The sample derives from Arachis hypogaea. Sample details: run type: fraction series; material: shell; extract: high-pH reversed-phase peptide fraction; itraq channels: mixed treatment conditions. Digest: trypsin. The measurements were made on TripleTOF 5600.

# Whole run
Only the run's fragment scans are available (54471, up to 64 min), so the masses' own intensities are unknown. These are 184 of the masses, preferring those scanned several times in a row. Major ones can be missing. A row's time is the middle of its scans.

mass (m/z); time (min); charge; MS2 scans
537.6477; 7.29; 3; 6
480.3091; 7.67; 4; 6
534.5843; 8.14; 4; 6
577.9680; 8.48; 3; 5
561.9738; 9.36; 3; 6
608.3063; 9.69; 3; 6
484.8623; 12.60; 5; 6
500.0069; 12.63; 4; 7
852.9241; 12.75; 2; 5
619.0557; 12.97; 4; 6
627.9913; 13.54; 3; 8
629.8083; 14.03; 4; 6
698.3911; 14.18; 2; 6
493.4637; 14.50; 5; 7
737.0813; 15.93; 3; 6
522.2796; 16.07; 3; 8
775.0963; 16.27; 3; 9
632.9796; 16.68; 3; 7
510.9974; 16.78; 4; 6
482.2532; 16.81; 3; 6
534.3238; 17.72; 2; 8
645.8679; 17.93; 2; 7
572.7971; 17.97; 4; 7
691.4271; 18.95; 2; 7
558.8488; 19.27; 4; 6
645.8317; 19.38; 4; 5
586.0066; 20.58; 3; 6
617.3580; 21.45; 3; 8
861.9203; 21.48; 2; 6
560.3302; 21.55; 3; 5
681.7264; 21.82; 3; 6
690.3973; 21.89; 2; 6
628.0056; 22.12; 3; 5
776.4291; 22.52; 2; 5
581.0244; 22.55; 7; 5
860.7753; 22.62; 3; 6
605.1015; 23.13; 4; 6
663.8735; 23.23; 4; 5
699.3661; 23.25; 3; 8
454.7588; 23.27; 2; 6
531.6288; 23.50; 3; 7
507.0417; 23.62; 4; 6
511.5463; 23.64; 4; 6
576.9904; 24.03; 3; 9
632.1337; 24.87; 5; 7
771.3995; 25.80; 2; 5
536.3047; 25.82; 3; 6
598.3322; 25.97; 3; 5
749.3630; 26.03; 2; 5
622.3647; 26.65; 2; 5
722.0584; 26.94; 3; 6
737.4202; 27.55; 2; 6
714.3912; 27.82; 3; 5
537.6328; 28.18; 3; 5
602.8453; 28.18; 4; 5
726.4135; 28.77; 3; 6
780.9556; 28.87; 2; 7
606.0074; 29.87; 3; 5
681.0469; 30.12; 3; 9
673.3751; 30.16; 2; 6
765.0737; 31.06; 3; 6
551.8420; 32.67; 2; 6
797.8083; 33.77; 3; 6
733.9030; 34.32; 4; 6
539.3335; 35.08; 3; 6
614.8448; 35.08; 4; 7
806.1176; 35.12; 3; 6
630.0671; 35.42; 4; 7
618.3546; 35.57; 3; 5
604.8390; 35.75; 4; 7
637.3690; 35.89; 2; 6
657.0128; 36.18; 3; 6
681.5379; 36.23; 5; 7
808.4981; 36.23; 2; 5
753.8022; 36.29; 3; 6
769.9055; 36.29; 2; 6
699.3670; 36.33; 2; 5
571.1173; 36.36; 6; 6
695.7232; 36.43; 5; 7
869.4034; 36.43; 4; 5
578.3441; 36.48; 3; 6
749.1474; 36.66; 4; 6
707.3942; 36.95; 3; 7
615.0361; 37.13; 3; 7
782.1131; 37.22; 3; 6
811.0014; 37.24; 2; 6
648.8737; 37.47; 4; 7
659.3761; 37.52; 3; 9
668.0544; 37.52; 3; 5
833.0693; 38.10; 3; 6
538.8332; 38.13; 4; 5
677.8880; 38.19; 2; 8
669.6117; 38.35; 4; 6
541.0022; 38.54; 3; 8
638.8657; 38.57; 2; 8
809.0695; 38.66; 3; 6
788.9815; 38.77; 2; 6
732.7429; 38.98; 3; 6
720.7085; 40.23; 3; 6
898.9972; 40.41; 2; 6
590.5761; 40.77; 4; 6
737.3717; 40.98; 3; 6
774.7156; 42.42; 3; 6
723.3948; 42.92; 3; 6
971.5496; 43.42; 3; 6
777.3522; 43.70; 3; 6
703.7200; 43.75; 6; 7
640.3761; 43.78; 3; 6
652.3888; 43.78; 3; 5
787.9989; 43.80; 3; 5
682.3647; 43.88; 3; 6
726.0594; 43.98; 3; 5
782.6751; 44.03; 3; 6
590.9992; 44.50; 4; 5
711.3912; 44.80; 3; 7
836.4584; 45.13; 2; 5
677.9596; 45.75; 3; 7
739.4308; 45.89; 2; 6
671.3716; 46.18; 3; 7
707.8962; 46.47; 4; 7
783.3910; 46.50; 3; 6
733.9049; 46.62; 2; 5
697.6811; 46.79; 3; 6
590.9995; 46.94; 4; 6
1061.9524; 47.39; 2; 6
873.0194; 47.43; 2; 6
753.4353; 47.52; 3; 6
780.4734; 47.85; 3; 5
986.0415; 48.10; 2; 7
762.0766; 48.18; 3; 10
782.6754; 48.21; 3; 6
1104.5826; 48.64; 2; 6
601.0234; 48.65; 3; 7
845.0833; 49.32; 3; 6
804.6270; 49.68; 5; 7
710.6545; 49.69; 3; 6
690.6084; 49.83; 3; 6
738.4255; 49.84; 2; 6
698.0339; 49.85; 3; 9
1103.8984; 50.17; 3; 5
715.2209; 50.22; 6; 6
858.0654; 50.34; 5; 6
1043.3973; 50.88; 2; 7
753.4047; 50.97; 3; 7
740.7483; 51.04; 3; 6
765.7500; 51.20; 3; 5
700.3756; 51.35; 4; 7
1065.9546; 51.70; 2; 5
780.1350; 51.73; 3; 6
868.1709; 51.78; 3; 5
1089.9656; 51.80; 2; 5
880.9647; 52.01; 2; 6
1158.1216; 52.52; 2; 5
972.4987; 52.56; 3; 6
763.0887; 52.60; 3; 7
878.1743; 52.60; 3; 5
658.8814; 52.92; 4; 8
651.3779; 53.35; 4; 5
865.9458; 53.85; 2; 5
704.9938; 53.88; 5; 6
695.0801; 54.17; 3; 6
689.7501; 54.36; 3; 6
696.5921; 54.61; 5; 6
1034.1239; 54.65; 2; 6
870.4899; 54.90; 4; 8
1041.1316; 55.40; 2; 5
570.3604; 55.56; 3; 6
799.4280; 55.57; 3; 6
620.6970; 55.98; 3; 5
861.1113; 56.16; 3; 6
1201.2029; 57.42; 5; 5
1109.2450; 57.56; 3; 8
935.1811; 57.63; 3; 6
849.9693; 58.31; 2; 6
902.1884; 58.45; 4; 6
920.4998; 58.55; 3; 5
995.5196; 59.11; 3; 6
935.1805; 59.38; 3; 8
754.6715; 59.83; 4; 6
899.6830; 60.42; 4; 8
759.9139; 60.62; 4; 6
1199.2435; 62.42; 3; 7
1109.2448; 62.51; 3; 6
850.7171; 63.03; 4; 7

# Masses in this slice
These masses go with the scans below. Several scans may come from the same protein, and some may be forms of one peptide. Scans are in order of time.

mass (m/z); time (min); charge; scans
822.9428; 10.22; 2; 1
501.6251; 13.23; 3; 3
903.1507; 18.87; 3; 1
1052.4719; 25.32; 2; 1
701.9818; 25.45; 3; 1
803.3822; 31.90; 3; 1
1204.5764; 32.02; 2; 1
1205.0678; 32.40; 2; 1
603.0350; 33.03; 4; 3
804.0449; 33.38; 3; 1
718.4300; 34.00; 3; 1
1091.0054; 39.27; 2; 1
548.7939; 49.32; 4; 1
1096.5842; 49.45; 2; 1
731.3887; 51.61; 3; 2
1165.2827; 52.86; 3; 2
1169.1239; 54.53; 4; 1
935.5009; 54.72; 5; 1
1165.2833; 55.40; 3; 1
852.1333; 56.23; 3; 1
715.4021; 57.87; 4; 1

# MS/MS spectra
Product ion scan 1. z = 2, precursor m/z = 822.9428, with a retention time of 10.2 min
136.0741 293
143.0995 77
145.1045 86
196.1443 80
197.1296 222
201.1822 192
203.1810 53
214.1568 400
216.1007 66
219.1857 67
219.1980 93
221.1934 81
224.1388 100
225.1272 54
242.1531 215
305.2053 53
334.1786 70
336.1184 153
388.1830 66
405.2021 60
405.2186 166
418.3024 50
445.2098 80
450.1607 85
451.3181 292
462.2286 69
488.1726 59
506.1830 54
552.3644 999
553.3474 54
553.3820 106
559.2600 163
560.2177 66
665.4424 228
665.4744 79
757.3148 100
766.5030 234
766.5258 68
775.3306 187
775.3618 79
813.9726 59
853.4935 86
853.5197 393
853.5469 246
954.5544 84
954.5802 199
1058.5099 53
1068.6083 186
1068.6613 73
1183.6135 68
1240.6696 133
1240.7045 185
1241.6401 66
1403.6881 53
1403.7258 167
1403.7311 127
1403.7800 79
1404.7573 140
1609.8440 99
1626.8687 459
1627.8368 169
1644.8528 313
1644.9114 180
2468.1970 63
What each peak is:
136.07,Imm-Y
214.16,a2
224.14,b2-H2O
225.13,b2-NH3
242.15,b2
334.18,internal LYG
336.12,internal YGD
388.18,b3-NH3
405.22,b3
445.21,b4-NH3
450.16,internal YGDN
451.32,y1
462.23,b4
552.36,y2
559.26,b5-H2O
665.44,y3
766.50,y4
775.33,b7-NH3
853.52,y5
954.58,y6
1068.61,y7
1240.67,y9
1403.73,y10
Likeliest peptide: QLYGDNTSTITK[+304.2054]
Match confidence: almost certain, 99%
Also possible: none in contention
Protein: Lipoxygenase (Ahy_B09g095845, A0A444XH89)

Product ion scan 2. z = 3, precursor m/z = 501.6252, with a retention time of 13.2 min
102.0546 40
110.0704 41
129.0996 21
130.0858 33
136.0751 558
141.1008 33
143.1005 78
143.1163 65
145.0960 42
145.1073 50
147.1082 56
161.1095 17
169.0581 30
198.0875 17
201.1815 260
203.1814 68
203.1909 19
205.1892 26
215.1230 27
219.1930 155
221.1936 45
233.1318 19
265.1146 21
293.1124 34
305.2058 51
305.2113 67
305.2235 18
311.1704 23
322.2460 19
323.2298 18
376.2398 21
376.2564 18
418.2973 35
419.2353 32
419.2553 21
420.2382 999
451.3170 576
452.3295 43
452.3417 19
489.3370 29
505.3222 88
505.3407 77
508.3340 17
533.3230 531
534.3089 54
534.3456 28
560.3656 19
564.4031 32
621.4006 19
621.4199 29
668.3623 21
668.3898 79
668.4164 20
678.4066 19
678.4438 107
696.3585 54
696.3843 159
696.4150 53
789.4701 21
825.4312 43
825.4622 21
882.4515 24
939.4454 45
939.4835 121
What each peak is:
102.05,Imm-E
136.08,Imm-Y
293.11,internal YE
305.21,tag ion
420.24,b1
451.32,y1
505.32,a2
533.32,b2
564.40,y2
621.42,y3
668.39,a3
678.44,y4
696.38,b3
789.47,y5-H2O
825.43,b4
882.45,b5
939.48,b6
Likeliest peptide: [+304.2054]-DLYEGGIK[+304.2054]
Match confidence: almost certain, 99%
Also possible: none in contention
Protein: Lipoxygenase (Ahy_B09g095845, A0A444XH89)

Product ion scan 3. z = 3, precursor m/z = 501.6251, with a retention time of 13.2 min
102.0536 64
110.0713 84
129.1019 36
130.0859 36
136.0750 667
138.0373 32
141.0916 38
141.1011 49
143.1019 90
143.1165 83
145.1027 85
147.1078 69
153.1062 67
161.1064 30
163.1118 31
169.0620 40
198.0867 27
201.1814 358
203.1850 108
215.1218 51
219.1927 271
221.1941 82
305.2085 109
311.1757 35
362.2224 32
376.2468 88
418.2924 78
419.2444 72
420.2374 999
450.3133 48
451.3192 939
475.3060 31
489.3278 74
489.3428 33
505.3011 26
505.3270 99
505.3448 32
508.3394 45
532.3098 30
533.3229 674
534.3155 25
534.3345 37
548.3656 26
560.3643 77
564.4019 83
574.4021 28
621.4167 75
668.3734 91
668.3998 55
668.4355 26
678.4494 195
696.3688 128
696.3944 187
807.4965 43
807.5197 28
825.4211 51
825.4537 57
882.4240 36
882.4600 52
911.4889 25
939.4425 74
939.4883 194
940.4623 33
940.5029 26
Same precursor as scan 2 and at about the same time. Shared peaks include that scan's b3, b4, b5, b6, y1, y2, y3 and y4.
What each peak is:
136.08,Imm-Y
420.24,b1
451.32,y1
505.33,a2
533.32,b2
564.40,y2
621.42,y3
668.40,a3
678.45,y4
696.39,b3
807.50,y5
825.42,b4
882.46,b5
939.49,b6
Likeliest peptide: [+304.2054]-DLYEGGIK[+304.2054]
Match confidence: almost certain, 99%
Also possible: none in contention
Protein: Lipoxygenase (Ahy_B09g095845, A0A444XH89)

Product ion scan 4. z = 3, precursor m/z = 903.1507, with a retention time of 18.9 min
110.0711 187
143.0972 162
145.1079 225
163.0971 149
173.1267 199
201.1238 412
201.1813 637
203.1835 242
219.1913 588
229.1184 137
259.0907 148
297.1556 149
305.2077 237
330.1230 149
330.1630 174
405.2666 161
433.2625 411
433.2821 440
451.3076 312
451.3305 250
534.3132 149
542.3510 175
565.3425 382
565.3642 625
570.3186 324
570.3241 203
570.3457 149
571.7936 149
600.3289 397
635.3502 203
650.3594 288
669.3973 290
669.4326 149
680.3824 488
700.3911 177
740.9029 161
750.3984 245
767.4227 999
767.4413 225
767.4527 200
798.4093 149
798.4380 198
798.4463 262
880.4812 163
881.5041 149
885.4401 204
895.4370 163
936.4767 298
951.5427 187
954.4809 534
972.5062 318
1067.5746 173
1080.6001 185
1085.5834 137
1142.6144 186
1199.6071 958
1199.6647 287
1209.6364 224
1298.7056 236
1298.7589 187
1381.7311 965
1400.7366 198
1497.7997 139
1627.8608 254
What each peak is:
110.07,Imm-H
201.12,internal SL
229.12,internal VE
259.09,internal EQ[+0.9840]
565.36,y2
570.32,b2
600.33,b9++
669.40,b3
680.38,y3
700.39,b11++
740.90,b12-H2O++
750.40,y4-NH3
767.42,y4
798.44,b4
951.54,y6
954.48,b6-H2O
972.51,b6
1067.57,b7-H2O
1080.60,y7
1085.58,b7
1142.61,b8
1209.64,y8
1298.71,b10
1381.73,b11-H2O
1627.86,b13
Likeliest peptide: [+304.2054]-QHVESSLGGVTVEQ[+0.9840]AISN[+0.9840]NK[+304.2054]
Match confidence: highly likely, 90%
Also possible: none in contention
Protein: a variant or close relative of Lipoxygenase (Ahy_B09g095845, A0A444XH89)

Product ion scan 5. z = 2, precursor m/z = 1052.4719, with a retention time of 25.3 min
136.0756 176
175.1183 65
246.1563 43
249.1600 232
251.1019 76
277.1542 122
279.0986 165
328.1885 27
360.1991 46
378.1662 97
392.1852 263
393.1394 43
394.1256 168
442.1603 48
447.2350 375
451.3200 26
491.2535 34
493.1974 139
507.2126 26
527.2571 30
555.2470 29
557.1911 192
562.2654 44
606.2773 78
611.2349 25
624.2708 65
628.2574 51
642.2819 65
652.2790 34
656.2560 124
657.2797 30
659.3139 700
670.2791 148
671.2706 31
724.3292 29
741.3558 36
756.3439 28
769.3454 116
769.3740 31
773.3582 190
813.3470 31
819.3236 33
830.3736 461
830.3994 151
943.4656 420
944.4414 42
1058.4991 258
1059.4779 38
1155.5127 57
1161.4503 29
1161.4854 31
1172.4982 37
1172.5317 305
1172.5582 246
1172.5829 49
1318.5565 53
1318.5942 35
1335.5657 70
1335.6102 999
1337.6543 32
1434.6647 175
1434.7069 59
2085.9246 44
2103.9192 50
What each peak is:
136.08,Imm-Y
175.12,y1
246.16,y2
249.16,a2
251.10,internal YD-CO
277.15,b2
279.10,internal YD
360.20,y3
378.17,internal YDV
392.19,b3
394.13,internal DYD
442.16,internal YDY
447.24,y4
493.20,internal DYDV
527.26,a4
555.25,b4
557.19,internal YDYD
562.27,y5
642.28,y6-NH3
659.31,y6
670.28,b5
756.34,y7-NH3
769.35,b6
773.36,y7
813.35,y8-NH3
830.37,y8
943.47,y9
1058.50,y10
1155.51,y11-NH3
1161.49,b9
1172.53,y11
1318.56,y12-NH3
1335.61,y12
1434.66,y13
Likeliest peptide: IYDYDVYNDLGNPDSNAR
Match confidence: almost certain, 99%
Also possible: none in contention
Protein: Lipoxygenase (Ahy_B09g095845, A0A444XH89)

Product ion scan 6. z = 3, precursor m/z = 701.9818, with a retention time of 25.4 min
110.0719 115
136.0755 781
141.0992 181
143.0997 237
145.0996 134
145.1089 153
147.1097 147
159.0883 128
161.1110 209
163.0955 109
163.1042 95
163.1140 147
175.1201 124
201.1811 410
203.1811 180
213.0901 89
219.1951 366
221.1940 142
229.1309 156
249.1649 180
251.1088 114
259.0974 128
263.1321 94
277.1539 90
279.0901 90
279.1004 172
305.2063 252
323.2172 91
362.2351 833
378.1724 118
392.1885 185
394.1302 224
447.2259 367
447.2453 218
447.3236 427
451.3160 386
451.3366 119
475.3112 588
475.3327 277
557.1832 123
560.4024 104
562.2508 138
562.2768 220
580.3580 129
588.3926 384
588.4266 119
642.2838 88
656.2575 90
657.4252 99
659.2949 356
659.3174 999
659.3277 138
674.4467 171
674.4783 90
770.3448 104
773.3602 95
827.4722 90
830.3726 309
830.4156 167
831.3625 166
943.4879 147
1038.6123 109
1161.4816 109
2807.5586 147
Same neutral mass as scan 5, in a different charge state and at about the same time. Recurring here: that scan's b2, b3, b9, y1, y4, y6, y7 and y8.
What each peak is:
136.08,Imm-Y
175.12,y1
229.13,y2-NH3
249.16,a2
277.15,b2
378.17,y7-H2O++
392.19,b3
394.13,internal DYD
447.23,y4
562.25,y5
642.28,y6-NH3
659.29,y12-H2O++
659.32,y6
773.36,y7
830.37,y8
1161.48,b9
Likeliest peptide: IYDYDVYNDLGNPDSNAR
Match confidence: almost certain, 99%
Also possible: none in contention
Protein: Lipoxygenase (Ahy_B09g095845, A0A444XH89)

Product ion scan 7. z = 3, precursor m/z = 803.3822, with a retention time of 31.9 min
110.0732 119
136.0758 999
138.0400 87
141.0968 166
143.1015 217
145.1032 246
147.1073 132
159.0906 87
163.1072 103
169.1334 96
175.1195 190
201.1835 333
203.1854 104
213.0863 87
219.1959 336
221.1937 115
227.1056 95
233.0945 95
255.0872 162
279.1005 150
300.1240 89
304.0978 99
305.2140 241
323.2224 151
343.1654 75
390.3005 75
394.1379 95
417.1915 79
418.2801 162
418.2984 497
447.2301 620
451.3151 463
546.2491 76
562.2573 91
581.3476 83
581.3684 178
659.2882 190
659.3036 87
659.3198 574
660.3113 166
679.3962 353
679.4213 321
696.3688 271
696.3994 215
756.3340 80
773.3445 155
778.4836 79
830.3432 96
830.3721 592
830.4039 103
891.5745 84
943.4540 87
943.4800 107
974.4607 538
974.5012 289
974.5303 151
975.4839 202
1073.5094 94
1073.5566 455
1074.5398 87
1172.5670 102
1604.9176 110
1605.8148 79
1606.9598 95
Against scan 5, the neutral mass is about 304.20 Da heavier. Recurring here: scan 5's y1, y4, y5, y6, y7, y8 and y9. Moved by the same mass: scan 5's b5 to 974.46, b6 to 1073.56.
What each peak is:
136.08,Imm-Y
175.12,y1
305.21,tag ion
390.30,a1
418.30,b1
447.23,y4
562.26,y5
581.37,b2
659.29,y12-H2O++
659.30,y6
696.40,b3
756.33,y7-NH3
773.34,y7
830.37,y8
943.45,y9
974.46,b5
1073.56,b6
Likeliest peptide: [+304.2054]-IYDYDVYNDLGNPDSNAR
Match confidence: almost certain, 99%
Also possible: none in contention
Protein: Lipoxygenase (Ahy_B09g095845, A0A444XH89)

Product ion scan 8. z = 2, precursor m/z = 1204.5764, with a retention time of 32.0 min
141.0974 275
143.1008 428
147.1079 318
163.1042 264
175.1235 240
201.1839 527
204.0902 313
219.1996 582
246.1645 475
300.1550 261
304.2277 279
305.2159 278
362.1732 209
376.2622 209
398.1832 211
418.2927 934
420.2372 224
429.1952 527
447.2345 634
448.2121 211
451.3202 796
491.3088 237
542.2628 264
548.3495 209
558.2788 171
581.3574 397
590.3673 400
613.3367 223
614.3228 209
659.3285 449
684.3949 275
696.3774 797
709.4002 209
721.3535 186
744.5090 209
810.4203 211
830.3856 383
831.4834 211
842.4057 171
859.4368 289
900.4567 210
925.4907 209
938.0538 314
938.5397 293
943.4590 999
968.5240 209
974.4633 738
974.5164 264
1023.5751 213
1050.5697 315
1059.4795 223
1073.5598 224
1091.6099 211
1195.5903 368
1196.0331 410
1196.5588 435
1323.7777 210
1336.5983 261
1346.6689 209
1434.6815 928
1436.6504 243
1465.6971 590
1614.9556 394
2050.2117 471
The same neutral mass as scan 7, in a different charge state and at about the same time. The peaks in common include that scan's b1, b2, b5, b6, y4, y8 and y9.
What each peak is:
418.29,b1
447.23,y4
581.36,b2
696.38,b3
830.39,y8
859.44,b4
943.46,y9
974.46,b5
1073.56,b6
1196.03,p-NH3++
1434.68,y13
1465.70,b9
Likeliest peptide: [+304.2054]-IYDYDVYNDLGNPDSNAR
Match confidence: almost certain, 99%
Also possible: none in contention
Protein: Lipoxygenase (Ahy_B09g095845, A0A444XH89)

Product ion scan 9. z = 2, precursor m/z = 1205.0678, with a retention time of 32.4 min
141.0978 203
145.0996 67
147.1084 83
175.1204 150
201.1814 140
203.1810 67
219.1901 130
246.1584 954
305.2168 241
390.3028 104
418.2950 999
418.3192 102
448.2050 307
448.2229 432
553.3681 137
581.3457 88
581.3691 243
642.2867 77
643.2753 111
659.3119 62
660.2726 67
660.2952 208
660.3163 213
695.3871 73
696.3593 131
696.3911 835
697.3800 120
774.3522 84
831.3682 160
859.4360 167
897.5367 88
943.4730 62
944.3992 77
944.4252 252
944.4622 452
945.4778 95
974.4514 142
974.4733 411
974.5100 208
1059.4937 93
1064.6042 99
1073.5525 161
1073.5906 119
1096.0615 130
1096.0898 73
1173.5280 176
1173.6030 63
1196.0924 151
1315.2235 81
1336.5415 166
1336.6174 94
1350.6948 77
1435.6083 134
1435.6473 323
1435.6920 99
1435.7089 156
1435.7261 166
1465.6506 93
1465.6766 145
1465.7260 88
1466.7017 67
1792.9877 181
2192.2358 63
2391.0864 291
Relative to scan 8, this peptide measures about 0.98 Da heavier. Recurring here: scan 8's b1, b2, b3, b4, b5, b6 and b9. Moved by the same mass: that scan's y4 to 448.22, y8 to 831.37, y9 to 944.43, y13 to 1435.65.
What each peak is:
175.12,y1
246.16,y2
305.22,tag ion
390.30,a1
418.30,b1
448.22,y4
553.37,a2
581.37,b2
642.29,y6-H2O
643.28,y6-NH3
660.27,y12-NH3++
660.30,y6
696.39,b3
774.35,y7
831.37,y8
859.44,b4
944.43,y9
974.47,b5
1059.49,y10
1073.55,b6
1173.53,y11
1435.65,y13
1465.68,b9
Likeliest peptide: [+304.2054]-IYDYDVYNDLGNPDSN[+0.9840]AR
Match confidence: almost certain, 99%
Also possible: none in contention
Protein: Lipoxygenase (Ahy_B09g095845, A0A444XH89)

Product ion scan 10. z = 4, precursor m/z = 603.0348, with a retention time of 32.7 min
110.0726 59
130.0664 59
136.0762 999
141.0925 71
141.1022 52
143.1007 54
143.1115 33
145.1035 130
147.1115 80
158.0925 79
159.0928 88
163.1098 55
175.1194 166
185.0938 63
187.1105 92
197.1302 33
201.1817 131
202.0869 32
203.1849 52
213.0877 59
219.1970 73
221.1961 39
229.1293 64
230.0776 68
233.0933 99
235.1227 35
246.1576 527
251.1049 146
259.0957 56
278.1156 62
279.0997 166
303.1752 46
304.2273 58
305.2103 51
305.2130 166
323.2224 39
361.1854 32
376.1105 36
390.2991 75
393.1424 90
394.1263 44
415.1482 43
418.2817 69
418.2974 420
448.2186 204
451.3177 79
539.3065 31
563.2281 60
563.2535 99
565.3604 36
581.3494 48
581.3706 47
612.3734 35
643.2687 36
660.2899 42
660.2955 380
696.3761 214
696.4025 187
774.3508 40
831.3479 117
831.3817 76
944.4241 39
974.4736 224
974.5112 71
Same neutral mass as scan 9, in a different charge state and at about the same time. The peaks in common include that scan's b2, b3, b5, y1, y2, y4, y6 and y7.
What each peak is:
136.08,Imm-Y
158.09,y1-NH3
175.12,y1
185.09,internal PD-CO
213.09,internal PD
229.13,y2-NH3
230.08,internal ND
246.16,y2
251.10,internal YD-CO
278.12,internal YN
279.10,internal YD
305.21,tag ion
361.19,y3
390.30,a1
393.14,internal YND
394.13,internal DYD
415.15,internal PDSN[+0.9840]
418.30,b1
448.22,y4
581.37,b2
643.27,y6-NH3
660.29,y12-NH3++
660.30,y6
696.38,b3
774.35,y7
831.35,y8
974.47,b5
Likeliest peptide: [+304.2054]-IYDYDVYNDLGNPDSN[+0.9840]AR
Match confidence: almost certain, 99%
Also possible: none in contention
Protein: Lipoxygenase (Ahy_B09g095845, A0A444XH89)

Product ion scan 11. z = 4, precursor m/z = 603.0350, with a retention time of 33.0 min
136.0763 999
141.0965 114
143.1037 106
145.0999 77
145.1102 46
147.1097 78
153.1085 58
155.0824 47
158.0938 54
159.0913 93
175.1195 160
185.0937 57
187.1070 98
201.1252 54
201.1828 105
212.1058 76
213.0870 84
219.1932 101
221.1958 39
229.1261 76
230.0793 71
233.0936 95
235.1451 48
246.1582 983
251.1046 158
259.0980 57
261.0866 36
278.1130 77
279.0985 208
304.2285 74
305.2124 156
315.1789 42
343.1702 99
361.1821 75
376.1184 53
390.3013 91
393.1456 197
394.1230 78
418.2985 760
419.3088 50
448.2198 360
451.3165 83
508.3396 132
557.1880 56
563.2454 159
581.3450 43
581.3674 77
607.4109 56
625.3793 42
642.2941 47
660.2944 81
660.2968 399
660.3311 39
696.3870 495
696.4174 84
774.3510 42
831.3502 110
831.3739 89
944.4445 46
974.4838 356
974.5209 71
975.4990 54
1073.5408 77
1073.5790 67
Same precursor as scan 10 and at about the same time. The peaks in common include that scan's b5, y1, y2, y3, y4, y6, y7 and y8.
What each peak is:
136.08,Imm-Y
158.09,y1-NH3
175.12,y1
185.09,internal PD-CO
212.11,internal NP
213.09,internal PD
229.13,y2-NH3
230.08,internal ND
246.16,y2
251.10,internal YD-CO
278.11,internal YN
279.10,internal YD
305.21,tag ion
361.18,y3
390.30,a1
394.12,internal DYD
418.30,b1
448.22,y4
557.19,internal YDYD
563.25,y5
581.37,b2
642.29,y6-H2O
660.29,y6
696.39,b3
774.35,y7
831.35,y8
944.44,y9
974.48,b5
1073.54,b6
Likeliest peptide: [+304.2054]-IYDYDVYNDLGNPDSN[+0.9840]AR
Match confidence: almost certain, 99%
Also possible: none in contention
Protein: Lipoxygenase (Ahy_B09g095845, A0A444XH89)

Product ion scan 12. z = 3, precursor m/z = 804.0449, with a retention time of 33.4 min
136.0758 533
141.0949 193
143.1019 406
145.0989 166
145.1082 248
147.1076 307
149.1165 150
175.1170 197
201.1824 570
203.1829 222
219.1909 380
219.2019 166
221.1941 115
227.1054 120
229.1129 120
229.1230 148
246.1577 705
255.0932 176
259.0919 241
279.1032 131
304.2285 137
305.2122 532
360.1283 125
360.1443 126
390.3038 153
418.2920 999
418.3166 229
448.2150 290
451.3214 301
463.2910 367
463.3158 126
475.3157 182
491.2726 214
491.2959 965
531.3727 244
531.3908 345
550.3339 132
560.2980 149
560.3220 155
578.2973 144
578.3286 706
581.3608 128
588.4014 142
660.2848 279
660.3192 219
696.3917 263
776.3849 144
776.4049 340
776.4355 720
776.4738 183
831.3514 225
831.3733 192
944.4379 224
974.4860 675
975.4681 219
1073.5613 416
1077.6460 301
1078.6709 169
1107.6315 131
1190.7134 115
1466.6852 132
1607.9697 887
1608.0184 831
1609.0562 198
What each peak is:
136.08,Imm-Y
175.12,y1
246.16,y2
305.21,tag ion
390.30,a1
418.29,b1
448.22,y4
581.36,b2
660.28,y6
696.39,b3
831.35,y8
944.44,y9
974.49,b5
1073.56,b6
Likeliest peptide: [+304.2054]-IYDYDVYNDLGNPDSN[+0.9840]AR isolated at M+1
Match confidence: more likely than not, 80%
Also possible: [+304.2054]-IYDYDVYN[+0.9840]DLGNPDSN[+0.9840]AR [less likely, 5%]
Either deamidation, or the instrument picked a heavier isotope.
Protein: Lipoxygenase (Ahy_B09g095845, A0A444XH89)

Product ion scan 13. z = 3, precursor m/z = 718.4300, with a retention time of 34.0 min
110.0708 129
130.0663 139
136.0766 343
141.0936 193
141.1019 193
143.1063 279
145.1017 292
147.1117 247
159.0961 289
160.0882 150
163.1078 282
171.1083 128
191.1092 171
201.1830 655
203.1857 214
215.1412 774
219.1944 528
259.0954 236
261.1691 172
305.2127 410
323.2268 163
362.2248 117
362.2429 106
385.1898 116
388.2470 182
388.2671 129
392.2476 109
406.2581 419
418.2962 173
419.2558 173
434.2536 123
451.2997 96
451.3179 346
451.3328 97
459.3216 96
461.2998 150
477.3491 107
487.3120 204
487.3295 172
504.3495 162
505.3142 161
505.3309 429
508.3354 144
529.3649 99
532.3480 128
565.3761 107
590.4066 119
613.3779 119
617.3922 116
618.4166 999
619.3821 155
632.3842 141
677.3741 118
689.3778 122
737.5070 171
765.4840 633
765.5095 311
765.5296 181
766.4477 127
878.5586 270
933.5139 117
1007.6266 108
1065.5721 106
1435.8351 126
What each peak is:
215.14,y2
305.21,tag ion
406.26,b1
487.31,b2-H2O
505.33,b2
590.41,a3
618.42,b3
765.48,b4
878.56,b5
Likeliest peptide: [+304.2054]-TVLFLQNDGTLK[+304.2054]PV
Match confidence: more likely than not, 75%
Also possible: none in contention
Protein: Lipoxygenase (Ahy_B09g095845, A0A444XH89), if the peptide is right

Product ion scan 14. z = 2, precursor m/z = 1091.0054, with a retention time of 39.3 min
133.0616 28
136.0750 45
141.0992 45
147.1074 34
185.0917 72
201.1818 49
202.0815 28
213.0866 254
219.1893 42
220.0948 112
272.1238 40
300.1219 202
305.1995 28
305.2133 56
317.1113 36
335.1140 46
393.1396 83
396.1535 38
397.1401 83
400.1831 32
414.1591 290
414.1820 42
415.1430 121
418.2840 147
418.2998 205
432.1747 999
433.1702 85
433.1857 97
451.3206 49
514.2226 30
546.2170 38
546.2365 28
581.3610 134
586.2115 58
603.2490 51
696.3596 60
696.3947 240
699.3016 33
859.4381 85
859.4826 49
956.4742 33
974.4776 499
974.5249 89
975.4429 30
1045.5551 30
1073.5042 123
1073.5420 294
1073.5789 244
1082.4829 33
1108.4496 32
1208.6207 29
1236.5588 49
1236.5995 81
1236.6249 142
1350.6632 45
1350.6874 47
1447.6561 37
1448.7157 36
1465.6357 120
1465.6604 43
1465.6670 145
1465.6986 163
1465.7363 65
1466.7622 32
Relative to scan 7, the neutral mass is about 227.13 Da lighter. Recurring here: that scan's b1, b2, b3, b5 and b6. Shifted by that mass: scan 7's y4 to 220.09 (y2 here), y6 to 432.17 (y4 here), y7 to 546.22 (y5 here).
What each peak is:
133.06,y1
136.08,Imm-Y
185.09,internal PD-CO
202.08,y2-H2O
213.09,internal PD
220.09,y2
300.12,internal PDS
305.21,tag ion
317.11,y3-H2O
335.11,y3
393.14,internal YND
400.18,internal NDLG
414.16,y4-H2O
415.14,y4-NH3
418.30,b1
432.17,y4
546.22,y5
581.36,b2
586.21,y6-NH3
696.39,b3
699.30,y7-NH3
859.44,b4
956.47,b5-H2O
974.48,b5
1045.56,a6
1073.54,b6
1082.48,p-NH3++
1108.45,y10
1208.62,a7
1236.60,b7
1350.66,b8
1447.66,b9-H2O
1465.67,b9
Likeliest peptide: [+304.2054]-IYDYDVYNDLGNPDSN
Match confidence: almost certain, 99%
Also possible: none in contention
Protein: Lipoxygenase (Ahy_B09g095845, A0A444XH89)

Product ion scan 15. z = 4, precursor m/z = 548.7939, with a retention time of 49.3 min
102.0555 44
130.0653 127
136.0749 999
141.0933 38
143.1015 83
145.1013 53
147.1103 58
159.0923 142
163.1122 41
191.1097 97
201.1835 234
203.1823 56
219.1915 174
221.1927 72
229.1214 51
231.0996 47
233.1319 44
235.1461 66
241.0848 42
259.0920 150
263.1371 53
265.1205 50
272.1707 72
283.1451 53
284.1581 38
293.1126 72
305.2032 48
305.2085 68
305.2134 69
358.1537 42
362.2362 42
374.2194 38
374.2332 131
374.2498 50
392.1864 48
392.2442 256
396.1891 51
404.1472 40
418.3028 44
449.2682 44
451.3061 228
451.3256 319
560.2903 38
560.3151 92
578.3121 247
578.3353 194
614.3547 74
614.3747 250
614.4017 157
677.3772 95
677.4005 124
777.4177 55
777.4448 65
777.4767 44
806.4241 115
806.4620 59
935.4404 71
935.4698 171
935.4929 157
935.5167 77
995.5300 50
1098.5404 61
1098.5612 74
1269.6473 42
What each peak is:
102.06,Imm-E
136.07,Imm-Y
159.09,Imm-W
231.10,internal EE-CO
235.15,internal YV-CO
259.09,internal EE
263.14,internal YV
265.12,internal EY-CO
293.11,internal EY
305.21,tag ion
392.24,b1
451.33,y1
560.32,b2-H2O
578.34,b2
614.37,y2
677.40,b3
777.44,y3
806.42,b4
935.47,b5
1098.54,b6
Likeliest peptide: [+304.2054]-SWVEEYVAFYYK[+304.2054]
Match confidence: almost certain, 99%
Also possible: none in contention
Protein: a variant or close relative of Lipoxygenase (Ahy_B09g095845, A0A444XH89)

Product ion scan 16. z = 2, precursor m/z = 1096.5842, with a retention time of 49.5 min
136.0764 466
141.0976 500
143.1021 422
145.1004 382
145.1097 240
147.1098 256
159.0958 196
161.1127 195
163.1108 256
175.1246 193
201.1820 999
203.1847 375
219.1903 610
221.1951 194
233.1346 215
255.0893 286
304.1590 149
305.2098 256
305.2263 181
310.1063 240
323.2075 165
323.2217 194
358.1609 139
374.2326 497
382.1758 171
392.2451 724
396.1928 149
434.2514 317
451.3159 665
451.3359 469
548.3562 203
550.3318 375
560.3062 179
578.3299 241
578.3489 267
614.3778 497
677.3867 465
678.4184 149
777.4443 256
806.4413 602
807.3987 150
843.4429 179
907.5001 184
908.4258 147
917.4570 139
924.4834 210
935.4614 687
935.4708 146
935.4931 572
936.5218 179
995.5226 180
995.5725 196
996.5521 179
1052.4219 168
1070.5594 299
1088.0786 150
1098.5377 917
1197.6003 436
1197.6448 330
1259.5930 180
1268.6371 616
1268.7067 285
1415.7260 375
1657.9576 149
The same neutral mass as scan 15, at another charge and at about the same time. The peaks in common include scan 15's b2, b3, b4, b5, b6, y1, y2 and y3.
What each peak is:
136.08,Imm-Y
305.21,tag ion
358.16,internal VEE
382.18,internal AFY
392.25,b1
451.32,y1
550.33,a2
560.31,b2-H2O
578.33,b2
614.38,y2
677.39,b3
777.44,y3
806.44,b4
907.50,y4-NH3
917.46,b5-H2O
935.47,b5
1088.08,p-NH3++
1098.54,b6
1197.60,b7
1268.64,b8
1415.73,b9
Likeliest peptide: [+304.2054]-SWVEEYVAFYYK[+304.2054]
Match confidence: almost certain, 99%
Also possible: none in contention
Protein: a variant or close relative of Lipoxygenase (Ahy_B09g095845, A0A444XH89)

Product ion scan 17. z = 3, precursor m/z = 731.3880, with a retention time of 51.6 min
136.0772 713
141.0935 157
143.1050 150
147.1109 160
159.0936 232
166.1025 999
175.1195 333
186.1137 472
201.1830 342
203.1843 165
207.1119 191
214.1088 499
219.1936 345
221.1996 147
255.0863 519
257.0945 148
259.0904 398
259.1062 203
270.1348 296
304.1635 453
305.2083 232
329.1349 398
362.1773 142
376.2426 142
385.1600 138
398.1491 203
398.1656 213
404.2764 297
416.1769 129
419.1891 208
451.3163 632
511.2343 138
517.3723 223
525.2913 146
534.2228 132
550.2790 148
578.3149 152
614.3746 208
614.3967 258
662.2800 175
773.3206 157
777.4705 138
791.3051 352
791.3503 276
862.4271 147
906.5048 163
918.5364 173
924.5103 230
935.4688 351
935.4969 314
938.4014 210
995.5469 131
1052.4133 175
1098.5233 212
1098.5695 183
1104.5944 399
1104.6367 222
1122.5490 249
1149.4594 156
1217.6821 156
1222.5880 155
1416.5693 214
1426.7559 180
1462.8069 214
Same neutral mass as scan 15, at another charge, but 2 min later. Shared peaks include scan 15's b5, b6, y1 and y2.
What each peak is:
136.08,Imm-Y
159.09,Imm-W
305.21,tag ion
451.32,y1
578.31,b2
614.37,y2
924.51,y4
935.47,b5
995.55,y5
1098.52,b6
Likeliest peptide: [+304.2054]-SWVEEYVAFYYK[+304.2054]
Match confidence: almost certain, 99%
Also possible: none in contention
Protein: a variant or close relative of Lipoxygenase (Ahy_B09g095845, A0A444XH89)

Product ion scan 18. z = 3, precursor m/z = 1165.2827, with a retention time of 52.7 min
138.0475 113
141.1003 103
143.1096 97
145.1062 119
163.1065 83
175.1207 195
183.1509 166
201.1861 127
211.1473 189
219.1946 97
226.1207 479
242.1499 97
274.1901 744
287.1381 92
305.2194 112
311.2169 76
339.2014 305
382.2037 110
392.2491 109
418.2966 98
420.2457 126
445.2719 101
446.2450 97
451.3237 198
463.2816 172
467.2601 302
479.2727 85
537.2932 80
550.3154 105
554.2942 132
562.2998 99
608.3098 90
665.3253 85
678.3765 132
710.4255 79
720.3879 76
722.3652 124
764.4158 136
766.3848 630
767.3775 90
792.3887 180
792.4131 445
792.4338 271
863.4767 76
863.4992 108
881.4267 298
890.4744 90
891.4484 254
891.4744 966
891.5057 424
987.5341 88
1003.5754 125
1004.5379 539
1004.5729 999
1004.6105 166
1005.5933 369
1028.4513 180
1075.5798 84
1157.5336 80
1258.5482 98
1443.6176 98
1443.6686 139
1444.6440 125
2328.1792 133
What each peak is:
175.12,y1
226.12,internal PQ
242.15,internal QL
274.19,y2
287.14,internal ASQ
339.20,internal IPQ
392.25,b1
445.27,b2-H2O
463.28,b2
467.26,internal PQLQ
550.32,b3
554.29,internal PQLQS
665.33,y5
678.38,b4
766.38,y6
792.41,b5
891.47,b6
987.53,b7-NH3
1004.57,b7
1028.45,y8
1157.53,y9
1258.55,y10
1443.62,y12
Likeliest peptide: [+304.2054]-SASQNVIPQLQSALPLVGQTEFN[+0.9840]TFEDVR
Match confidence: highly likely, 90%
Also possible: [+304.2054]-SASQNVIPQLQSALPLVGQTEFNTFEDVR isolated at M+1 [less likely, 5%]
Either deamidation, or the instrument picked a heavier isotope.
Protein: Lipoxygenase (Ahy_B09g095845, A0A444XH89)

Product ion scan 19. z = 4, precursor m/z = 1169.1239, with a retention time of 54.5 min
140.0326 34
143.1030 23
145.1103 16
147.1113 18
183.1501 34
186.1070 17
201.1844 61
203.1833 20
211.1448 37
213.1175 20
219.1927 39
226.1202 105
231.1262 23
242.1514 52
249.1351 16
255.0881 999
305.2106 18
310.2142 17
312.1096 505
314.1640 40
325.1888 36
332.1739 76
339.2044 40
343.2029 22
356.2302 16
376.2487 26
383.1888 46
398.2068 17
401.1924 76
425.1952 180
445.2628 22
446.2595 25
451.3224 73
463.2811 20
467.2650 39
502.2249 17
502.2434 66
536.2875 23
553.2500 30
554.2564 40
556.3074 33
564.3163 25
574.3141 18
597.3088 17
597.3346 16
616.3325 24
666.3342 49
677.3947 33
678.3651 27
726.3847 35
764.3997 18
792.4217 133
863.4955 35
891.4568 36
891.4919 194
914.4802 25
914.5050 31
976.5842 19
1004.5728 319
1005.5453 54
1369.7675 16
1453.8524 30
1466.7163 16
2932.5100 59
What each peak is:
310.21,internal VIP
339.20,internal IPQ
451.32,y1
463.28,b2
467.27,internal PQLQ
792.42,b5
863.50,a6
891.49,b6
914.48,y13-NH3++
976.58,a7
1004.57,b7
1453.85,y10
2932.51,y23
Likeliest peptide: [+304.2054]-SASQNVIPQLQSALPLVGQTEFN[+0.9840]TFEDVRDLYEGGIK[+304.2054]
Match confidence: less likely, 30%
Also possible: [+304.2054]-SASQNVIPQLQSALPLVGQTEFNTFEDVRDLYEGGIK[+304.2054] isolated at M+1 [less likely, 20%]; [+304.2054]-SASQNVIPQLQSALPLVGQ[+0.9840]TEFNTFEDVRDLYEGGIK[+304.2054] [less likely, 5%]
Either deamidation, or the instrument picked a heavier isotope.
Protein: Lipoxygenase (Ahy_B09g095845, A0A444XH89), if the peptide is right

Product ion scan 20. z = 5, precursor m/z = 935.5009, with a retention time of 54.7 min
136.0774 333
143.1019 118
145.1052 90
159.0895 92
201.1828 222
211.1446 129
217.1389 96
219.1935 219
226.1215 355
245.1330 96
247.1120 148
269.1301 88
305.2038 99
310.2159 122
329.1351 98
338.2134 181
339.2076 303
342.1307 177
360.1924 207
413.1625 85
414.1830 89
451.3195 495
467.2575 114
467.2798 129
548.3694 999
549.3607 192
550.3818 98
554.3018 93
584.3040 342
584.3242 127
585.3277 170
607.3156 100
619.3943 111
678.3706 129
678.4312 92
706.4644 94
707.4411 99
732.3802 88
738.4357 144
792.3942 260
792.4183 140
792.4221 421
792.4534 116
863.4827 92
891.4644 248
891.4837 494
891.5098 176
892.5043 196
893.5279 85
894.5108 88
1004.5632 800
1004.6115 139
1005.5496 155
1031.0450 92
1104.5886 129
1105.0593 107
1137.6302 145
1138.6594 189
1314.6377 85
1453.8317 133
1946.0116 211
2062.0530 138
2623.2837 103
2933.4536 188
What each peak is:
136.08,Imm-Y
451.32,y1
467.26,internal PQLQ
678.37,b4
792.42,b5
863.48,a6
891.48,b6
1004.56,b7
1031.05,y15++
1453.83,y10
1946.01,y14
2623.28,y20
Likeliest peptide: [+304.2054]-SASQNVIPQLQSALPLVGQTEFN[+0.9840]TFEDVRDLYEGGIK[+304.2054]
Match confidence: about even, 45%
Also possible: [+304.2054]-SASQNVIPQLQSALPLVGQTEFNTFEDVRDLYEGGIK[+304.2054] isolated at M+1 [less likely, 30%]; [+304.2054]-SASQNVIPQLQSALPLVGQ[+0.9840]TEFNTFEDVRDLYEGGIK[+304.2054] [less likely, 5%]
Protein: Lipoxygenase (Ahy_B09g095845, A0A444XH89), if the peptide is right

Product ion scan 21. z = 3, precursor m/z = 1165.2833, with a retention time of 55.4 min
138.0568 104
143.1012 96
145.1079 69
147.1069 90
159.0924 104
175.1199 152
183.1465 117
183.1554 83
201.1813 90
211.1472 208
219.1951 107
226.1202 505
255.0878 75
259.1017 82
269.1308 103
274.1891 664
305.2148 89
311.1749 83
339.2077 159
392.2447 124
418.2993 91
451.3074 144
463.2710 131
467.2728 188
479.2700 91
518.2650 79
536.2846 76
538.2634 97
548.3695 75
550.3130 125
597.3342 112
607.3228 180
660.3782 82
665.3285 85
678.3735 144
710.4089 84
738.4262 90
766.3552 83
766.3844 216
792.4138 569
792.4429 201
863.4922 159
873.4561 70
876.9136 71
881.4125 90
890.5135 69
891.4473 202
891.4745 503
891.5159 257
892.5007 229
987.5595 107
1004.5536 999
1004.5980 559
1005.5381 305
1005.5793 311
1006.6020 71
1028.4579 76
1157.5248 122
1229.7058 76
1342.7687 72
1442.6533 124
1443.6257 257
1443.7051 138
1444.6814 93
Same precursor as scan 18, but 3 min later. Shared peaks include that scan's b7, y1, y2, y5, y6, y8, y9 and y12.
What each peak is:
175.12,y1
226.12,internal PQ
274.19,y2
305.21,tag ion
392.24,b1
518.27,y4
550.31,b3
665.33,y5
678.37,b4
766.38,y6
792.41,b5
863.49,a6
873.46,b6-H2O
876.91,y15++
881.41,y7
891.47,b6
987.56,b7-NH3
1004.55,b7
1028.46,y8
1157.52,y9
1342.77,b10
1443.63,y12
Likeliest peptide: [+304.2054]-SASQNVIPQLQSALPLVGQTEFN[+0.9840]TFEDVR
Match confidence: highly likely, 95%
Also possible: none in contention
Protein: Lipoxygenase (Ahy_B09g095845, A0A444XH89)

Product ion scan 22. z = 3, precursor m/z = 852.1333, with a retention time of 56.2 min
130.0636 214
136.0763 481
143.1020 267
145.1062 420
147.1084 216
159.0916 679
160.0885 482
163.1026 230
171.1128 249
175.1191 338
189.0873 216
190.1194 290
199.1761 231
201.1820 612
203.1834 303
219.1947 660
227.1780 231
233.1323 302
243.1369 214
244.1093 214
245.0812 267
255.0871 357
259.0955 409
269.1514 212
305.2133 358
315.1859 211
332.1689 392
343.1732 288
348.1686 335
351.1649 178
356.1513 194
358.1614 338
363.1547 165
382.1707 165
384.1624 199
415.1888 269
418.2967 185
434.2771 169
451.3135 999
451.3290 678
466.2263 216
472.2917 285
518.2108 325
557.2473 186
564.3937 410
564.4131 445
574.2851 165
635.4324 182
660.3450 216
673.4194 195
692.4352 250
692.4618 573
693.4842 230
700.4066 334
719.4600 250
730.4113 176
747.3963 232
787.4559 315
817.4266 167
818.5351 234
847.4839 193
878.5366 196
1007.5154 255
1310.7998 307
What each peak is:
136.08,Imm-Y
159.09,Imm-W
227.18,b2
305.21,tag ion
358.16,internal IED
451.31,y1
564.39,y2
635.43,y3
692.46,y4
730.41,y11-NH3++
747.40,b6
878.54,y5
1007.52,b8
Likeliest peptide: LLIEDYPYAADGLEIWGAIK[+304.2054]
Match confidence: highly likely, 90%
Also possible: none in contention
Protein: Lipoxygenase (Ahy_B09g095845, A0A444XH89)

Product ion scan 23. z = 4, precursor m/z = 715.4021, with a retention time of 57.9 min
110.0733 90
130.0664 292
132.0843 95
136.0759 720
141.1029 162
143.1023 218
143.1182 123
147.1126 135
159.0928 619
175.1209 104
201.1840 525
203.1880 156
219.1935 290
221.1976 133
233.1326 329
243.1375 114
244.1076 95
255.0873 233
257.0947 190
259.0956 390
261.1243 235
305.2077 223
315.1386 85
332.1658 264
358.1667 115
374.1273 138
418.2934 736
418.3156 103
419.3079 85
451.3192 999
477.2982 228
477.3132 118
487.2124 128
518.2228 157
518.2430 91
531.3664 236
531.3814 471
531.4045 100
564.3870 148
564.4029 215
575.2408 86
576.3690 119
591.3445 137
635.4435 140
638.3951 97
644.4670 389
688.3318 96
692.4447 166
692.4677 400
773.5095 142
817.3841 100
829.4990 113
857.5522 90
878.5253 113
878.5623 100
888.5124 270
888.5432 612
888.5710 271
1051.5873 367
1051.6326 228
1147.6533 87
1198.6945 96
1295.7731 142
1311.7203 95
Compared with scan 22, this peptide measures about 304.20 Da heavier. The peaks in common include that scan's y1, y2, y3, y4 and y5. Moved by the same mass: scan 22's b2 to 531.38, b6 to 1051.59, b8 to 1311.72.
What each peak is:
136.08,Imm-Y
159.09,Imm-W
244.11,internal WG
261.12,internal YP
418.29,b1
451.32,y1
518.22,internal PYAAD
531.38,b2
564.40,y2
635.44,y3
644.47,b3
692.47,y4
773.51,b4
878.53,y5
888.54,b5
1051.59,b6
1311.72,b8
Likeliest peptide: [+304.2054]-LLIEDYPYAADGLEIWGAIK[+304.2054]
Match confidence: almost certain, 99%
Also possible: none in contention
Protein: Lipoxygenase (Ahy_B09g095845, A0A444XH89)

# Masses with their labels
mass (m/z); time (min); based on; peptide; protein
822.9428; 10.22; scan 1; QLYGDNTSTITK[+304.2054]; Lipoxygenase (A0A444XH89)
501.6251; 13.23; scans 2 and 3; [+304.2054]-DLYEGGIK[+304.2054]; Lipoxygenase (A0A444XH89)
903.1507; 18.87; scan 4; [+304.2054]-QHVESSLGGVTVEQ[+0.9840]AISN[+0.9840]NK[+304.2054]; a variant or close relative of Lipoxygenase (A0A444XH89)
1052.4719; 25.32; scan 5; IYDYDVYNDLGNPDSNAR; Lipoxygenase (A0A444XH89)
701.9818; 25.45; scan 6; IYDYDVYNDLGNPDSNAR; Lipoxygenase (A0A444XH89)
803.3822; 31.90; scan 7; [+304.2054]-IYDYDVYNDLGNPDSNAR; Lipoxygenase (A0A444XH89)
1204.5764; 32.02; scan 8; [+304.2054]-IYDYDVYNDLGNPDSNAR; Lipoxygenase (A0A444XH89)
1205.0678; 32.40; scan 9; [+304.2054]-IYDYDVYNDLGNPDSN[+0.9840]AR; Lipoxygenase (A0A444XH89)
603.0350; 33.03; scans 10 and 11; [+304.2054]-IYDYDVYNDLGNPDSN[+0.9840]AR; Lipoxygenase (A0A444XH89)
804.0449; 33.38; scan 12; [+304.2054]-IYDYDVYNDLGNPDSN[+0.9840]AR isolated at M+1 (uncertain); Lipoxygenase (A0A444XH89)
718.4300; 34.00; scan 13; [+304.2054]-TVLFLQNDGTLK[+304.2054]PV (uncertain); Lipoxygenase (A0A444XH89), if the peptide is right
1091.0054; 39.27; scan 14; [+304.2054]-IYDYDVYNDLGNPDSN; Lipoxygenase (A0A444XH89)
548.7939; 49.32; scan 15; [+304.2054]-SWVEEYVAFYYK[+304.2054]; a variant or close relative of Lipoxygenase (A0A444XH89)
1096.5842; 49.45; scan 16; [+304.2054]-SWVEEYVAFYYK[+304.2054]; a variant or close relative of Lipoxygenase (A0A444XH89)
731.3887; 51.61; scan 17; [+304.2054]-SWVEEYVAFYYK[+304.2054]; a variant or close relative of Lipoxygenase (A0A444XH89)
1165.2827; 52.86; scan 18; [+304.2054]-SASQNVIPQLQSALPLVGQTEFN[+0.9840]TFEDVR; Lipoxygenase (A0A444XH89)
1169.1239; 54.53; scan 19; [+304.2054]-SASQNVIPQLQSALPLVGQTEFN[+0.9840]TFEDVRDLYEGGIK[+304.2054] (only a guess); Lipoxygenase (A0A444XH89), if the peptide is right
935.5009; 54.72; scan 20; [+304.2054]-SASQNVIPQLQSALPLVGQTEFN[+0.9840]TFEDVRDLYEGGIK[+304.2054] (only a guess); Lipoxygenase (A0A444XH89), if the peptide is right
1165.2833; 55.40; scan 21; [+304.2054]-SASQNVIPQLQSALPLVGQTEFN[+0.9840]TFEDVR; Lipoxygenase (A0A444XH89)
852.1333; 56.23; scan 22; LLIEDYPYAADGLEIWGAIK[+304.2054]; Lipoxygenase (A0A444XH89)
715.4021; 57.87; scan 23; [+304.2054]-LLIEDYPYAADGLEIWGAIK[+304.2054]; Lipoxygenase (A0A444XH89)

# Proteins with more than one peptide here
- Scans 1, 2, 3, 4, 5, 6, 7, 8, 9, 10, 11, 12, 14, 15, 16, 17, 18, 21, 22 and 23: 8 peptides of Lipoxygenase (Ahy_B09g095845, A0A444XH89) or of its close relatives. Scans 13, 19 and 20 may belong here too.